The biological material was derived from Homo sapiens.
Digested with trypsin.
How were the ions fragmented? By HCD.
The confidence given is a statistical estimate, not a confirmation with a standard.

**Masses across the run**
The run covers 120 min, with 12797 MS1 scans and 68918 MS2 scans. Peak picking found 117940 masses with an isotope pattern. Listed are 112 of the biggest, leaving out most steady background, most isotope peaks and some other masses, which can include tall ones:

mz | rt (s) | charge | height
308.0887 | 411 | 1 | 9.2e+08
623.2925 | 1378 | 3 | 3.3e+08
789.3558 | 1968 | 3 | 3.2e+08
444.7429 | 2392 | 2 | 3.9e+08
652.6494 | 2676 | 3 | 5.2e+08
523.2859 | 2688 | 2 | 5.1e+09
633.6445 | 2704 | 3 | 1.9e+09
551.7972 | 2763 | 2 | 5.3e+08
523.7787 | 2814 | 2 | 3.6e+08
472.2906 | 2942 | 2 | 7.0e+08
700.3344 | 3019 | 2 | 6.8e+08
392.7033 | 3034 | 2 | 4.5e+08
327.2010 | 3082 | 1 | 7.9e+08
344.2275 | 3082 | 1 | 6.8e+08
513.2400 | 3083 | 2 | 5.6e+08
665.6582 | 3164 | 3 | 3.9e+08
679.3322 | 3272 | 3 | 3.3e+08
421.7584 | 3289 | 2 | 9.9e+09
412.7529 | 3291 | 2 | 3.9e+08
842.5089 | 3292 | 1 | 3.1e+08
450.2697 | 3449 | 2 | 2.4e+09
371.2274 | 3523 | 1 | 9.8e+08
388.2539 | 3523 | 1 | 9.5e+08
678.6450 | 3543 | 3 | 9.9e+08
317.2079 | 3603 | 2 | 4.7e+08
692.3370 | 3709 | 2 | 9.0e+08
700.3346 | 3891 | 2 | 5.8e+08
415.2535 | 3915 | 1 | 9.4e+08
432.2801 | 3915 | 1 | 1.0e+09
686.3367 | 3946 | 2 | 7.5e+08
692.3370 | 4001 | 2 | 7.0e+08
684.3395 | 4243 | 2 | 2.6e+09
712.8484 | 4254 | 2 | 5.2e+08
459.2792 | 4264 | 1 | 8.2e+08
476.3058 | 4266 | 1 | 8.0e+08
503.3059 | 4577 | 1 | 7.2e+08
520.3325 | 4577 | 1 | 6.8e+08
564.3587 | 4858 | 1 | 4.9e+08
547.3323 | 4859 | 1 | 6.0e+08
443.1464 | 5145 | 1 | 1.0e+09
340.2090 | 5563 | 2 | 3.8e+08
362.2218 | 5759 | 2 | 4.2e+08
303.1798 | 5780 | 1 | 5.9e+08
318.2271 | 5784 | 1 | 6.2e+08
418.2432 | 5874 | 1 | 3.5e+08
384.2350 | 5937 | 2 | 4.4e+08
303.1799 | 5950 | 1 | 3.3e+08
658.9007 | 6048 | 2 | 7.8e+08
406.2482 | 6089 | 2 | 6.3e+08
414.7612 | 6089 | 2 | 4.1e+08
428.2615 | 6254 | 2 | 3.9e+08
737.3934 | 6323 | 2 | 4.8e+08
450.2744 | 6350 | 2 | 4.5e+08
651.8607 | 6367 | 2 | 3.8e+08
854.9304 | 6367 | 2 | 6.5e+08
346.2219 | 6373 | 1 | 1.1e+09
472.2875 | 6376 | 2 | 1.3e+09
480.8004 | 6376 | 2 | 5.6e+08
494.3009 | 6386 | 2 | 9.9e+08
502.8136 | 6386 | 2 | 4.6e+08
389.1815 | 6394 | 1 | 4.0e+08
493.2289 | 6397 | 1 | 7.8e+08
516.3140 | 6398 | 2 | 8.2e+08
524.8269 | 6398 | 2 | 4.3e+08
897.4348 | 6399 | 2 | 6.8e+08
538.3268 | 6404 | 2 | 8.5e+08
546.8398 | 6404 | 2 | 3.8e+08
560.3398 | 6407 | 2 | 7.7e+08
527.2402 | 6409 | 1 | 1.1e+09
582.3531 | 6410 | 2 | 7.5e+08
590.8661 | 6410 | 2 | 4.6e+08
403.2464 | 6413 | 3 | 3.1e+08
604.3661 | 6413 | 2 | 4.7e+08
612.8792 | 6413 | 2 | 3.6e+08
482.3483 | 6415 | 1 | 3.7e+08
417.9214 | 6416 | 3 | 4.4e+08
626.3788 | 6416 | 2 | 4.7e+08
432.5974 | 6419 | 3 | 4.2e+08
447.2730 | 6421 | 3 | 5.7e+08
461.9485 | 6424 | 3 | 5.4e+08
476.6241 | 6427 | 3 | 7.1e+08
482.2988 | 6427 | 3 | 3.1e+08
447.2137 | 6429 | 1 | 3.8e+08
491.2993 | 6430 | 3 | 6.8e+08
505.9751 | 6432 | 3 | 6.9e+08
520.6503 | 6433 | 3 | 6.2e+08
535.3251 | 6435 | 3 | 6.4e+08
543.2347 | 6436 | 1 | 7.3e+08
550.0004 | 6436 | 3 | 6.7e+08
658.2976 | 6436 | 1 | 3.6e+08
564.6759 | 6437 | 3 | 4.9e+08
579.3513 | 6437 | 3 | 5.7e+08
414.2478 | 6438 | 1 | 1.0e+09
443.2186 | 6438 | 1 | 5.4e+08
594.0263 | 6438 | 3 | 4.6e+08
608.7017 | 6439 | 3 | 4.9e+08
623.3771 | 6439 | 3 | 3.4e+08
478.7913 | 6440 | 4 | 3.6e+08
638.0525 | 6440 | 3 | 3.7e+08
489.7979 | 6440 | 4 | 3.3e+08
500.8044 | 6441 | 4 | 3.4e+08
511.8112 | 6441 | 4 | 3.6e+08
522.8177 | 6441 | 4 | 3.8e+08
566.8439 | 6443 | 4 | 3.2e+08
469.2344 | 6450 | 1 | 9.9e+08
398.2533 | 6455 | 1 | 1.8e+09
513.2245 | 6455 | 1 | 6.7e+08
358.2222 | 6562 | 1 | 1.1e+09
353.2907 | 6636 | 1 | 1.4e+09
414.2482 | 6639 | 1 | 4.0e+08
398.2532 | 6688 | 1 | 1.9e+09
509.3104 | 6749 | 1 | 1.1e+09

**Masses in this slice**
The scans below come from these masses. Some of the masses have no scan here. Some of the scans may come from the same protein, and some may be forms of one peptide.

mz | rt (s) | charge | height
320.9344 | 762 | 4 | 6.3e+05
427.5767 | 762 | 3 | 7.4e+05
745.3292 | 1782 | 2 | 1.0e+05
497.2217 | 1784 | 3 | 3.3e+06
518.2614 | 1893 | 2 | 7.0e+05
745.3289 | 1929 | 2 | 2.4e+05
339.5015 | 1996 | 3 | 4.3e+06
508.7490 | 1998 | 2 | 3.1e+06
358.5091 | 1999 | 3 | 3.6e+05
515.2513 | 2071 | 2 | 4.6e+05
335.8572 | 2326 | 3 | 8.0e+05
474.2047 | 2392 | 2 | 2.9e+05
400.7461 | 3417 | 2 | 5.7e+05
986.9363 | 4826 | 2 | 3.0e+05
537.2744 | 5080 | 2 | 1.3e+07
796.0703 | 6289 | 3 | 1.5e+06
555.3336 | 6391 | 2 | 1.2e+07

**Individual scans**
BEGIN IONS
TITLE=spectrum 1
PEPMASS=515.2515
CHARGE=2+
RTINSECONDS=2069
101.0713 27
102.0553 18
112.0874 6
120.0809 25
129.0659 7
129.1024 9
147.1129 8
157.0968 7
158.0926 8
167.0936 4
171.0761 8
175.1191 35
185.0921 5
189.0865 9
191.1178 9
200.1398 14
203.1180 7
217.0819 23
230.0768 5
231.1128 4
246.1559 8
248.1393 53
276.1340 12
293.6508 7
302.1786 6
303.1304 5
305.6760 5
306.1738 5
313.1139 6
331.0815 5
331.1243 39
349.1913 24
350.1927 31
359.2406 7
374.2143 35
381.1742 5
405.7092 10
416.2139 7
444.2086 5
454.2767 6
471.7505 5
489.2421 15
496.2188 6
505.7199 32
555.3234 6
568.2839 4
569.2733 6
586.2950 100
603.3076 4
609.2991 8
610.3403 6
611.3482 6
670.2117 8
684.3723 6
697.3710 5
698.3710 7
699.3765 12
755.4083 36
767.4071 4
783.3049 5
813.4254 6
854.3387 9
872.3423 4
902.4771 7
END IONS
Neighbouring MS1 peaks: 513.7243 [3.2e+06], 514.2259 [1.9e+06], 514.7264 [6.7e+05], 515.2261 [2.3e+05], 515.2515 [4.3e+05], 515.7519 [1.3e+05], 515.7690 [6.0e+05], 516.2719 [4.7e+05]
Putative peptide: TDNLPN[Deamidated]QAR (0.90); alternatively TDNLPNQ[Deamidated]AR (0.05)
The peaks do not settle the modification site.
Peaks accounted for (first sequence):
y1: 175.1191
y2: 246.1559
y3: 374.2143
y4: 489.2421
y5: 586.2950
y5²⁺: 293.6508
y6: 699.3765
y6²⁺: 350.1927
y7: 813.4254
b2: 217.0819
b3: 331.1243
b4: 444.2086
y1-NH3: 158.0926
y5-NH3: 569.2733
b3-H2O: 313.1139
a2: 189.0865
a3: 303.1304
a4: 416.2139
int. DN: 230.0768
immonium Q: 101.0713
immonium R-NH3: 112.0874

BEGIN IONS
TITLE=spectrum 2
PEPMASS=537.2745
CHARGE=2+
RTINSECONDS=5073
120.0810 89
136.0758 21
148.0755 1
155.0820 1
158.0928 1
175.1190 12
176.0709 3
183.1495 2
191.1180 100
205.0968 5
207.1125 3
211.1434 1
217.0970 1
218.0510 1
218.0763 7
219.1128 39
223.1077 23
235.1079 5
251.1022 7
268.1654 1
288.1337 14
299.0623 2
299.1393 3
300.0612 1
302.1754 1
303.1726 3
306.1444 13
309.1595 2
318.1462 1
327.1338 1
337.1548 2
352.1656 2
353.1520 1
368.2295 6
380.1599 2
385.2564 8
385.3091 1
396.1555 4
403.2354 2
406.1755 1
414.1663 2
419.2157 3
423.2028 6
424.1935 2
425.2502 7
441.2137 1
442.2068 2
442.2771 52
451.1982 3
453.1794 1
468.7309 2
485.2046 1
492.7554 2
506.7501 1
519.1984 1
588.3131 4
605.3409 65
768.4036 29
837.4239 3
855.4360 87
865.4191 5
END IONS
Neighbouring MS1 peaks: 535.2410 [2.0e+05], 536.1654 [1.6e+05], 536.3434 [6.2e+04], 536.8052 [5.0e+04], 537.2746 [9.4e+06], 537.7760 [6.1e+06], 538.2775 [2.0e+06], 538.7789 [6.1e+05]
Putative peptide: AFSYYGPLR (0.99)
Peaks accounted for:
y1: 175.1190
y3: 385.2564
y4: 442.2771
y5: 605.3409
y5²⁺: 303.1726
y6: 768.4036
y7: 855.4360
b2: 219.1128
b3: 306.1444
y1-NH3: 158.0928
y3-NH3: 368.2295
y4-NH3: 425.2502
y5-NH3: 588.3131
y7-H2O: 837.4239
y7-H2O²⁺: 419.2157
y8-H2O²⁺: 492.7554
b3-H2O: 288.1337
b4-H2O: 451.1982
a2: 191.1180
int. GP: 155.0820
int. PL-CO: 183.1495
int. FS-CO: 207.1125
int. PL: 211.1434
int. FS-H2O: 217.0970
int. SY-CO: 223.1077
int. FS: 235.1079
int. SY: 251.1022
int. GPL: 268.1654
int. YY-CO: 299.1393
int. YGP: 318.1462
int. YY: 327.1338
int. SYY-H2O: 396.1555
int. SYY: 414.1663
immonium F: 120.0810
immonium Y: 136.0758

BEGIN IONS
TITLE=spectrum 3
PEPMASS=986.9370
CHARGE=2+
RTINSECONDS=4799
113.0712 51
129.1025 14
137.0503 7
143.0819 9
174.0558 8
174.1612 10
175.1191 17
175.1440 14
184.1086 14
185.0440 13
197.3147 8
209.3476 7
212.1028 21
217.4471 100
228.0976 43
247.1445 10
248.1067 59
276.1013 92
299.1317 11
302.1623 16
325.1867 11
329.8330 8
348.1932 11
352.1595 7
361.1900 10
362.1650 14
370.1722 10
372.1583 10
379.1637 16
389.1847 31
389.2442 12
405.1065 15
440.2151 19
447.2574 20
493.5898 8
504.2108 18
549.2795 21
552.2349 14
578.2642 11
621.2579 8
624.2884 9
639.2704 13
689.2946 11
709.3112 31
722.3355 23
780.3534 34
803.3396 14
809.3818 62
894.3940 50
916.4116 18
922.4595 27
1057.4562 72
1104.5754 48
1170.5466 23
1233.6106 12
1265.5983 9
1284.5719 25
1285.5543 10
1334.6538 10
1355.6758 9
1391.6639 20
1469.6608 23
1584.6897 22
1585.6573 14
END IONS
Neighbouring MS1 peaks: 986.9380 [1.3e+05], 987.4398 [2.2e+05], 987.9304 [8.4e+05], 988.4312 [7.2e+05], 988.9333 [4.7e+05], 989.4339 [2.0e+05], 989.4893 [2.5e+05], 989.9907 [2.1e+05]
Putative peptide: [Carbamidomethyl]-M[Oxidation]ALDGQNIYNAC[Carbamidomethyl]C[Carbamidomethyl]TLR (0.65)
Peaks accounted for:
y1: 175.1191
y3: 389.2442
y4: 549.2795
y5: 709.3112
y6: 780.3534
y7: 894.3940
y8: 1057.4562
y9: 1170.5466
y10: 1284.5719
y12: 1469.6608
y13: 1584.6897
b2: 276.1013
b3: 389.1847
b4: 504.2108
b6: 689.2946
b7: 803.3396
b8: 916.4116
b2-CH4SO: 212.1028
b3-CH4SO: 325.1867
b4-CH4SO: 440.2151
a2: 248.1067
a3: 361.1900

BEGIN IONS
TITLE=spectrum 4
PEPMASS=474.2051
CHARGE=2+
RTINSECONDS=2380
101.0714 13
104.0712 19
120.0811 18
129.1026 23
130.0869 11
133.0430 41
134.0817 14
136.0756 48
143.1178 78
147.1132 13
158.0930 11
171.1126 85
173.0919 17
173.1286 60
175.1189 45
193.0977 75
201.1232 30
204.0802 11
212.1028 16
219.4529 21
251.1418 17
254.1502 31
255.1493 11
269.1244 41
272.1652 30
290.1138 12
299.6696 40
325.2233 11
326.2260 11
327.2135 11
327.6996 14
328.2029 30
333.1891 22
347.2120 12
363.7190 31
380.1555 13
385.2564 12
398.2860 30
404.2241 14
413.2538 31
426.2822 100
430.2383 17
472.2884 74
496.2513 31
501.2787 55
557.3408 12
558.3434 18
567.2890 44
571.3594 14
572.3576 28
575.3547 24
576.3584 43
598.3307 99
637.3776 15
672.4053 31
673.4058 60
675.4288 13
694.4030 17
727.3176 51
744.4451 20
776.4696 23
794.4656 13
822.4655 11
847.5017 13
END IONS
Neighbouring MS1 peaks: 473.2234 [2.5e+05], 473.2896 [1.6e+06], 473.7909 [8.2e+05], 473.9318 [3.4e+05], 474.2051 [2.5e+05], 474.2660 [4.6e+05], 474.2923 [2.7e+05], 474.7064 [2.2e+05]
Putative peptide: GYC[Carbamidomethyl]AYGTR (0.99)
Peaks accounted for:
y1: 175.1189
y3: 333.1891
y4: 496.2513
y5: 567.2890
y6: 727.3176
y1-NH3: 158.0930
a2: 193.0977
immonium C(cam): 133.0430
immonium Y: 136.0756

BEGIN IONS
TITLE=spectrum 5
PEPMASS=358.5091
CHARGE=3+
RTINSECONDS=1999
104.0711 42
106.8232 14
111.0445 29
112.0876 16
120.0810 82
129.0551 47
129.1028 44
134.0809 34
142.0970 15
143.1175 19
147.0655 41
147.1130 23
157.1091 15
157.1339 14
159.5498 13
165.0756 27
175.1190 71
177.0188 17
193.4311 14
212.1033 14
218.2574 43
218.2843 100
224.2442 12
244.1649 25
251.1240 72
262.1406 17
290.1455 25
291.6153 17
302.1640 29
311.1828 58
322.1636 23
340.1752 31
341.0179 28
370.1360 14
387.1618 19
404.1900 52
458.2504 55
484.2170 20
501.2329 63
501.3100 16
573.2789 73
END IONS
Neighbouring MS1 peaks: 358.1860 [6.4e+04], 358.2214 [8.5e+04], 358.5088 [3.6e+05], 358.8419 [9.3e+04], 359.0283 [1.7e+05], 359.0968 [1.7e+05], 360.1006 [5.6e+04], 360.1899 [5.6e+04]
Putative peptide: [Carbamidomethyl]-RPFDPNDR (0.65)
Peaks accounted for:
y1: 175.1190
y2: 290.1455
y3: 404.1900
y4²⁺: 251.1240
b2: 311.1828
b3: 458.2504
b4: 573.2789
y1-H2O: 157.1091
y3-NH3: 387.1618
y4-NH3: 484.2170
int. PN: 212.1033
immonium R-NH3: 112.0876
immonium F: 120.0810

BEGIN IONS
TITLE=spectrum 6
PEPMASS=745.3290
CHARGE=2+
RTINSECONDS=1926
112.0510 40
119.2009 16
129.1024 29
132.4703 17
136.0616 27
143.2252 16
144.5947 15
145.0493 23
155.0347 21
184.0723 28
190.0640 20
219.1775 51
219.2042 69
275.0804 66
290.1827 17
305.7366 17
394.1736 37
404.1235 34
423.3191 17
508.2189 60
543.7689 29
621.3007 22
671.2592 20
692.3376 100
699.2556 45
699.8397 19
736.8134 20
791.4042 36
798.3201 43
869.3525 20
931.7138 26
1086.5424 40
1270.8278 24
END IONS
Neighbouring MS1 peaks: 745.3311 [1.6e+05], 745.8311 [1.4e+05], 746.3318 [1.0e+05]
Putative peptide: [Carbamidomethyl]-C[Carbamidomethyl]GETGHVAINC[Carbamidomethyl]SK (0.70)
Peaks accounted for:
y3: 394.1736
y4: 508.2189
y5: 621.3007
y6: 692.3376
y7: 791.4042
y10: 1086.5424
y10²⁺: 543.7689
b2: 275.0804
b3: 404.1235
b6: 699.2556
b7: 798.3201
b8: 869.3525
y1-H2O: 129.1024
a1: 190.0640
a6: 671.2592
p-NH3²⁺: 736.8134

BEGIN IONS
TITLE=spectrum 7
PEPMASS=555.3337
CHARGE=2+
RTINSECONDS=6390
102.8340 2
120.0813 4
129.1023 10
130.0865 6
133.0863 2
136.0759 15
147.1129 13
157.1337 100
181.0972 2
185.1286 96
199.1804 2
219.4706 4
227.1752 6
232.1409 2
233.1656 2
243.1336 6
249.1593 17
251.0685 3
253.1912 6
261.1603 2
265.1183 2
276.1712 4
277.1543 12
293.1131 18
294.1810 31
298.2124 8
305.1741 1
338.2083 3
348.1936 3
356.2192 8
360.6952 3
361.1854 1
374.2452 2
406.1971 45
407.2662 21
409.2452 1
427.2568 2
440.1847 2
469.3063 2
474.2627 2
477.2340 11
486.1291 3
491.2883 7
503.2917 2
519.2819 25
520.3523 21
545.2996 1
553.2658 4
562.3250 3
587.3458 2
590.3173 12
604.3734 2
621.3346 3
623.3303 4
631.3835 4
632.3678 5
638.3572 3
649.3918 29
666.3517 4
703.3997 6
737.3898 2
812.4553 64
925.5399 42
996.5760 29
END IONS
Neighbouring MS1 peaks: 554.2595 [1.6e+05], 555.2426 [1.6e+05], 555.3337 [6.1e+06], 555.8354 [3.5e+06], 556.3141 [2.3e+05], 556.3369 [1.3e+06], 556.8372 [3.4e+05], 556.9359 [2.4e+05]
Putative peptide: IAIYELLFK (0.99)
Peaks accounted for:
y1: 147.1129
y2: 294.1810
y3: 407.2662
y4: 520.3523
y5: 649.3918
y6: 812.4553
y7: 925.5399
y8: 996.5760
b2: 185.1286
b3: 298.2124
b5: 590.3173
b6: 703.3997
y1-H2O: 129.1023
y1-NH3: 130.0865
y2-H2O: 276.1712
y2-NH3: 277.1543
y5-H2O: 631.3835
y5-NH3: 632.3678
a2: 157.1337
a5: 562.3250
int. LL-CO: 199.1804
int. LL: 227.1752
int. LF-CO: 233.1656
int. EL: 243.1336
int. LF: 261.1603
int. YE-CO: 265.1183
int. YE: 293.1131
int. ELL-H2O: 338.2083
int. AIY: 348.1936
int. ELL: 356.2192
int. LLF: 374.2452
int. IYE: 406.1971
int. AIYE: 477.2340
int. IYEL: 519.2819
immonium F: 120.0813
immonium Y: 136.0759

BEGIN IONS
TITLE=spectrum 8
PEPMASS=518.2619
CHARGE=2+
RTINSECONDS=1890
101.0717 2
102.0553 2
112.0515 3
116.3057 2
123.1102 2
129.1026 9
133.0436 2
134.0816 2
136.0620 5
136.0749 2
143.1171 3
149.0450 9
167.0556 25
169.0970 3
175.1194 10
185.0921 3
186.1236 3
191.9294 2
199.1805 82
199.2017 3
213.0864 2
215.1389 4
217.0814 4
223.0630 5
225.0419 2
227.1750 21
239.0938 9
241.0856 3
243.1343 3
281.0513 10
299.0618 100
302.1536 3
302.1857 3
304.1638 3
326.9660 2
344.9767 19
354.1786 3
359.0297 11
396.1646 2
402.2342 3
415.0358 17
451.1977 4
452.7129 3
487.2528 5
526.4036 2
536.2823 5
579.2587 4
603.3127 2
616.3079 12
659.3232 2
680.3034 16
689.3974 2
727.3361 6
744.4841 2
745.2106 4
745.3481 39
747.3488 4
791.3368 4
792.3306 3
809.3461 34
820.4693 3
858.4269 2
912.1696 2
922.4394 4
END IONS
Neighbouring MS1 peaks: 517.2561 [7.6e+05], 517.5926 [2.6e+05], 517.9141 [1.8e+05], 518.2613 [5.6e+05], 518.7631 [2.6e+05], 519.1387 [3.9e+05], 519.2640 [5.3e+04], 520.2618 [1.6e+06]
Putative peptide: LIETQM[Oxidation]ER (0.99)
Peaks accounted for:
y1: 175.1194
y2: 304.1638
y3: 451.1977
y4: 579.2587
y5: 680.3034
y6: 809.3461
y7: 922.4394
b2: 227.1750
y5-CH4SO: 616.3079
y6-CH4SO: 745.3481
y6-H2O: 791.3368
y6-NH3: 792.3306
y6-H2O²⁺: 396.1646
y7-H2O²⁺: 452.7129
a2: 199.1805
immonium Q: 101.0717
immonium E: 102.0553

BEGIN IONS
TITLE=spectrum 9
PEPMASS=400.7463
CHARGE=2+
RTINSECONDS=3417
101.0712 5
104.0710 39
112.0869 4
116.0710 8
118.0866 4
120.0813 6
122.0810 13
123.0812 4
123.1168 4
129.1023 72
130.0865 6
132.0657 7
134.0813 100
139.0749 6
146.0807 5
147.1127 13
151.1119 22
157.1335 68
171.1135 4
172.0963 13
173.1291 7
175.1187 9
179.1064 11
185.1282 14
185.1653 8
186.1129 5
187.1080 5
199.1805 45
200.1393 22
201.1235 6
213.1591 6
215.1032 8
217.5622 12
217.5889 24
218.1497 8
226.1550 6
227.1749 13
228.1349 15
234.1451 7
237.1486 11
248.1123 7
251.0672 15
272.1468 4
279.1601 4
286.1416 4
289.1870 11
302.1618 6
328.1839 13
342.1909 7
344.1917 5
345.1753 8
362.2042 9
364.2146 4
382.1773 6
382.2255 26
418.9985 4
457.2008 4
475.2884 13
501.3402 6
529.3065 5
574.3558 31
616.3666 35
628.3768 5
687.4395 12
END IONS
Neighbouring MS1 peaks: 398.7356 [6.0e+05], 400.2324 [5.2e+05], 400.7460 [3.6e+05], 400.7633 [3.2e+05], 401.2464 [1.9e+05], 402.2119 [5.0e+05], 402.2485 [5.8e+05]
Putative peptide: ALDLVAAK (0.80)
Peaks accounted for:
y1: 147.1127
y2: 218.1497
y3: 289.1870
y5: 501.3402
y6: 616.3666
b2: 185.1282
y1-H2O: 129.1023
y1-NH3: 130.0865
y2-H2O: 200.1393
y2-NH3: 201.1235
a2: 157.1335

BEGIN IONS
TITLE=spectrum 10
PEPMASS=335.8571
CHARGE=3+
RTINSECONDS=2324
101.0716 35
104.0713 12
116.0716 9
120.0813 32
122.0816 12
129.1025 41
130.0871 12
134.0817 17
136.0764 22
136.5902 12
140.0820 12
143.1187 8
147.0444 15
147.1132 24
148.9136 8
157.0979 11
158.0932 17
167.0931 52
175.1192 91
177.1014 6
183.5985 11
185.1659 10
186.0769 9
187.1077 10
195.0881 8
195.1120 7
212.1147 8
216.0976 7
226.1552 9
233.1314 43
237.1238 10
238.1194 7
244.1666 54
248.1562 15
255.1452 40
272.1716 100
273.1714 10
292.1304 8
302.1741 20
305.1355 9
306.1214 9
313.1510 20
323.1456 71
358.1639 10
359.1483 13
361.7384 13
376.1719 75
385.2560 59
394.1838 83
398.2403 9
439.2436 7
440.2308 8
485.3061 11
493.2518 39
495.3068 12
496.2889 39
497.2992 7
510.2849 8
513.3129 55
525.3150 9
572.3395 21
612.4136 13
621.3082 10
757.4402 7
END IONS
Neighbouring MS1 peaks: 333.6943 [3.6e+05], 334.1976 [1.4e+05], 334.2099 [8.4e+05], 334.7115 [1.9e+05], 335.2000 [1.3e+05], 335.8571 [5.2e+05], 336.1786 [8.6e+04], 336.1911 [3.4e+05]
Putative peptide: [Carbamidomethyl]-HQAVQLPR (0.65); alternatively H[Carbamidomethyl]QAVQLPR (0.25)
The peaks do not settle the modification site.
Peaks accounted for (first sequence):
y1: 175.1192
y2: 272.1716
y2²⁺: 136.5902
y3: 385.2560
y4: 513.3129
b1: 195.0881
b2: 323.1456
b3: 394.1838
b4: 493.2518
b5: 621.3082
y1-NH3: 158.0932
y2-NH3: 255.1452
y4-H2O: 495.3068
y4-NH3: 496.2889
b2-H2O: 305.1355
b2-NH3: 306.1214
b3-H2O: 376.1719
a1: 167.0931
immonium Q: 101.0716

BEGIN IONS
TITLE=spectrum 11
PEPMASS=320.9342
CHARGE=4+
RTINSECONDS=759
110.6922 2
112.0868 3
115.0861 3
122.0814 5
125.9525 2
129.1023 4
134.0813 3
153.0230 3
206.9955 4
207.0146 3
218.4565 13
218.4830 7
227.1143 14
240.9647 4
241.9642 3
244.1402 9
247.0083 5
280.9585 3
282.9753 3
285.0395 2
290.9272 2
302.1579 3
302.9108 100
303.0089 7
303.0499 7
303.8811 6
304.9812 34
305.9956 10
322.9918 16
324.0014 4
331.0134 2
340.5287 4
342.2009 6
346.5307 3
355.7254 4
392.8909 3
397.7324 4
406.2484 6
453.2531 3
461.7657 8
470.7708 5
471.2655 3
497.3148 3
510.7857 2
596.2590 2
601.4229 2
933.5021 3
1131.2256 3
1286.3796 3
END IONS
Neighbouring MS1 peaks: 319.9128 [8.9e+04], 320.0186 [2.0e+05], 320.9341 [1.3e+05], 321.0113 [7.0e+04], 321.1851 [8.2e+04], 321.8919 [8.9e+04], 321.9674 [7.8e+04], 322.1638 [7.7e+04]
Putative peptide: SRPETGRPRPK (0.95)
Peaks accounted for:
y4: 497.3148
y6²⁺: 355.7254
y7²⁺: 406.2484
y8²⁺: 470.7708
b2: 244.1402
y1-H2O: 129.1023
y7-NH3²⁺: 397.7324
y8-H2O²⁺: 461.7657
y9-NH3²⁺: 510.7857
b2-NH3: 227.1143
immonium R-NH3: 112.0868

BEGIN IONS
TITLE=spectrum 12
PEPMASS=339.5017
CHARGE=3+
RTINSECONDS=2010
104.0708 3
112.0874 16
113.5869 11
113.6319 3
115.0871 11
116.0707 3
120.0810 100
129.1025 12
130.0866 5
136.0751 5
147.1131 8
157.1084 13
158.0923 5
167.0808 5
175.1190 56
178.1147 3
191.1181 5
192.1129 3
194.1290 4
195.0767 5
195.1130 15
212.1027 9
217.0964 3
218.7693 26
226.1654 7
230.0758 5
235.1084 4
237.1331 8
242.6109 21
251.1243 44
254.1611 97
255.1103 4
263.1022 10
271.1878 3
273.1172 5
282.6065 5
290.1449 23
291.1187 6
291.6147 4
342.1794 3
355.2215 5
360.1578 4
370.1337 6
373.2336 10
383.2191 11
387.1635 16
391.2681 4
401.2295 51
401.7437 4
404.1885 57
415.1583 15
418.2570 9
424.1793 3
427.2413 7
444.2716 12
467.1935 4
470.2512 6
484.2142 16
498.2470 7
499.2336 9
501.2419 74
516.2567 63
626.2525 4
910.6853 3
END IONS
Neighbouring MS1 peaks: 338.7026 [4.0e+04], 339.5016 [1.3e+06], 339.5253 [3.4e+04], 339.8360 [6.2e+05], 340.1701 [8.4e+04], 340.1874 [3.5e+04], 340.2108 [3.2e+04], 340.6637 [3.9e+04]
Putative peptide: RPFDPNDR (0.99)
Peaks accounted for:
y1: 175.1190
y2: 290.1449
y3: 404.1885
y4: 501.2419
y4²⁺: 251.1243
b2: 254.1611
b3: 401.2295
b4: 516.2567
y1-H2O: 157.1084
y1-NH3: 158.0923
y2-NH3: 273.1172
y3-NH3: 387.1635
y4-NH3: 484.2142
y4-NH3²⁺: 242.6109
b2-NH3: 237.1331
b3-H2O: 383.2191
b3-H2O²⁺: 192.1129
b4-H2O: 498.2470
b4-NH3: 499.2336
a2: 226.1654
a3: 373.2336
int. PN: 212.1027
int. ND: 230.0758
int. FD-CO: 235.1084
int. FD: 263.1022
int. PFD: 360.1578
immonium R-NH3: 112.0874
immonium F: 120.0810

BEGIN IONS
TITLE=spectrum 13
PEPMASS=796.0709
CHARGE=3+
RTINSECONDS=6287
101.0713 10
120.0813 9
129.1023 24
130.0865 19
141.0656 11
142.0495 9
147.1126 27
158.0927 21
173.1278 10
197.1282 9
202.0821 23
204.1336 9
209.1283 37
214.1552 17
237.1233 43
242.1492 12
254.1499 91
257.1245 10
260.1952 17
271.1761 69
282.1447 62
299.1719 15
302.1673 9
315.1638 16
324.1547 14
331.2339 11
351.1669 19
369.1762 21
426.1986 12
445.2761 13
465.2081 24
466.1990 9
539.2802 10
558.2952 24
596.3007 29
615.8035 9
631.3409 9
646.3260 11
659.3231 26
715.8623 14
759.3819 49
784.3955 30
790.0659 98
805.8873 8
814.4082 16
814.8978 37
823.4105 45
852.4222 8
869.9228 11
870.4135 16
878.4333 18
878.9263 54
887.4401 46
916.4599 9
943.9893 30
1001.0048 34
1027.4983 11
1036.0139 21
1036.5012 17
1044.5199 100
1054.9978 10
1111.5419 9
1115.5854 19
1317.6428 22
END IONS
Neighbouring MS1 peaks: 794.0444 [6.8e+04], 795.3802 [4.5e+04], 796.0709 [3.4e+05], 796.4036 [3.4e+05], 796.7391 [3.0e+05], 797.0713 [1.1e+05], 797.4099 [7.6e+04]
Putative peptide: unassigned

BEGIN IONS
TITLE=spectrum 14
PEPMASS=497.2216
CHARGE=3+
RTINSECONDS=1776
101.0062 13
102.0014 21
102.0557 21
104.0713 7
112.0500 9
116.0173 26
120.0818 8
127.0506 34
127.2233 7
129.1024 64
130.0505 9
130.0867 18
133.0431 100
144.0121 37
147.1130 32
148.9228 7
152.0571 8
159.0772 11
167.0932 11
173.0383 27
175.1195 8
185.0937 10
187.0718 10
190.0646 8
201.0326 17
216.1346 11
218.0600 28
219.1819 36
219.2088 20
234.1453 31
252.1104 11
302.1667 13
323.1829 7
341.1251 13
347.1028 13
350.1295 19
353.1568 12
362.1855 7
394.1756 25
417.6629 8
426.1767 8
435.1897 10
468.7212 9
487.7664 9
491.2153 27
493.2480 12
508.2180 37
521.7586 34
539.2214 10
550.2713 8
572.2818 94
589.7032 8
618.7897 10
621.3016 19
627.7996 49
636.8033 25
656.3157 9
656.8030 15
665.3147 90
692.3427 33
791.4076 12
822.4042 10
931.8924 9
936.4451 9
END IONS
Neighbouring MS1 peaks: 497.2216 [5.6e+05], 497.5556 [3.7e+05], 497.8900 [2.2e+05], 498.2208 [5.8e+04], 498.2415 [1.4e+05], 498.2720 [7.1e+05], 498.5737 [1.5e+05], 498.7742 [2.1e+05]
Putative peptide: C[Carbamidomethyl]GETGH[Carbamidomethyl]VAINC[Carbamidomethyl]SK (0.90)
Peaks accounted for:
y1: 147.1130
y2: 234.1453
y3: 394.1756
y4: 508.2180
y5: 621.3016
y6: 692.3427
y7: 791.4076
y8²⁺: 493.2480
y9²⁺: 521.7586
y10²⁺: 572.2818
y11²⁺: 636.8033
y12²⁺: 665.3147
b2: 218.0600
b3: 347.1028
b6²⁺: 350.1295
y1-H2O: 129.1024
y1-NH3: 130.0867
y2-H2O: 216.1346
y11-H2O²⁺: 627.7996
y12-H2O²⁺: 656.3157
y12-NH3²⁺: 656.8030
b6-H2O²⁺: 341.1251
b8-H2O²⁺: 426.1767
a1: 133.0431
a2: 190.0646
p-H2O³⁺: 491.2153
int. TG: 159.0772
int. GE: 187.0718
int. GH[Carbamidomethyl]: 252.1104
int. TGH[Carbamidomethyl]: 353.1568
immonium E: 102.0557

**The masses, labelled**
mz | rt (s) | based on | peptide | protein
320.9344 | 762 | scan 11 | SRPETGRPRPK | RPS10 (or a close relative)
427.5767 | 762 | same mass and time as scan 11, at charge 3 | SRPETGRPRPK | RPS10 (or a close relative)
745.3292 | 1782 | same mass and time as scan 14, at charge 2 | C[Carbamidomethyl]GETGH[Carbamidomethyl]VAINC[Carbamidomethyl]SK | CNBP
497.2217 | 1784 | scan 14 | C[Carbamidomethyl]GETGH[Carbamidomethyl]VAINC[Carbamidomethyl]SK | CNBP
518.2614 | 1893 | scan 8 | LIETQM[Oxidation]ER | CNOT3
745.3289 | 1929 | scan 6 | [Carbamidomethyl]-C[Carbamidomethyl]GETGHVAINC[Carbamidomethyl]SK (uncertain) | CNBP, if the peptide is right
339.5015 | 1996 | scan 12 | RPFDPNDR | SRSF7
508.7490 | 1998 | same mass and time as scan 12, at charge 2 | RPFDPNDR | SRSF7
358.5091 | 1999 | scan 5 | [Carbamidomethyl]-RPFDPNDR (uncertain) | SRSF7, if the peptide is right
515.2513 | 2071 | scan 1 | TDNLPN[Deamidated]QAR (site uncertain) | PTBP3
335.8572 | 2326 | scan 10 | [Carbamidomethyl]-HQAVQLPR (site uncertain) | PTBP3
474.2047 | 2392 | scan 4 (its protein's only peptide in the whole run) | GYC[Carbamidomethyl]AYGTR | MKRN2 (rests on one peptide)
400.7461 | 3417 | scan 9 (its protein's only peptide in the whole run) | ALDLVAAK (uncertain) | PSMD3, if the peptide is right (rests on one peptide)
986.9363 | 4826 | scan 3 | [Carbamidomethyl]-M[Oxidation]ALDGQNIYNAC[Carbamidomethyl]C[Carbamidomethyl]TLR (uncertain) | PTBP3, if the peptide is right
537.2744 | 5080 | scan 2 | AFSYYGPLR | SRSF7
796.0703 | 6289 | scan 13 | unlabelled | -
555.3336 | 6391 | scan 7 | IAIYELLFK | RPS10

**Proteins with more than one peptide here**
- Scans 1 and 10: 2 peptides of Polypyrimidine tract-binding protein 3 (PTBP3, O95758). These scans cover residues 138-146 and 432-439 of its 552 residues. Scan 3 may belong here too.
- Scans 2 and 12: 2 peptides of Serine/arginine-rich splicing factor 7 (SRSF7, Q16629). These scans cover residues 30-38 and 98-105 of its 238 residues. Scan 5 may belong here too.
- Scans 7 and 11: 2 peptides of Small ribosomal subunit protein eS10 (RPS10, P46783). These scans cover residues 9-17 and 97-107 of its 165 residues. 1 of the peptides could also come from a close relative.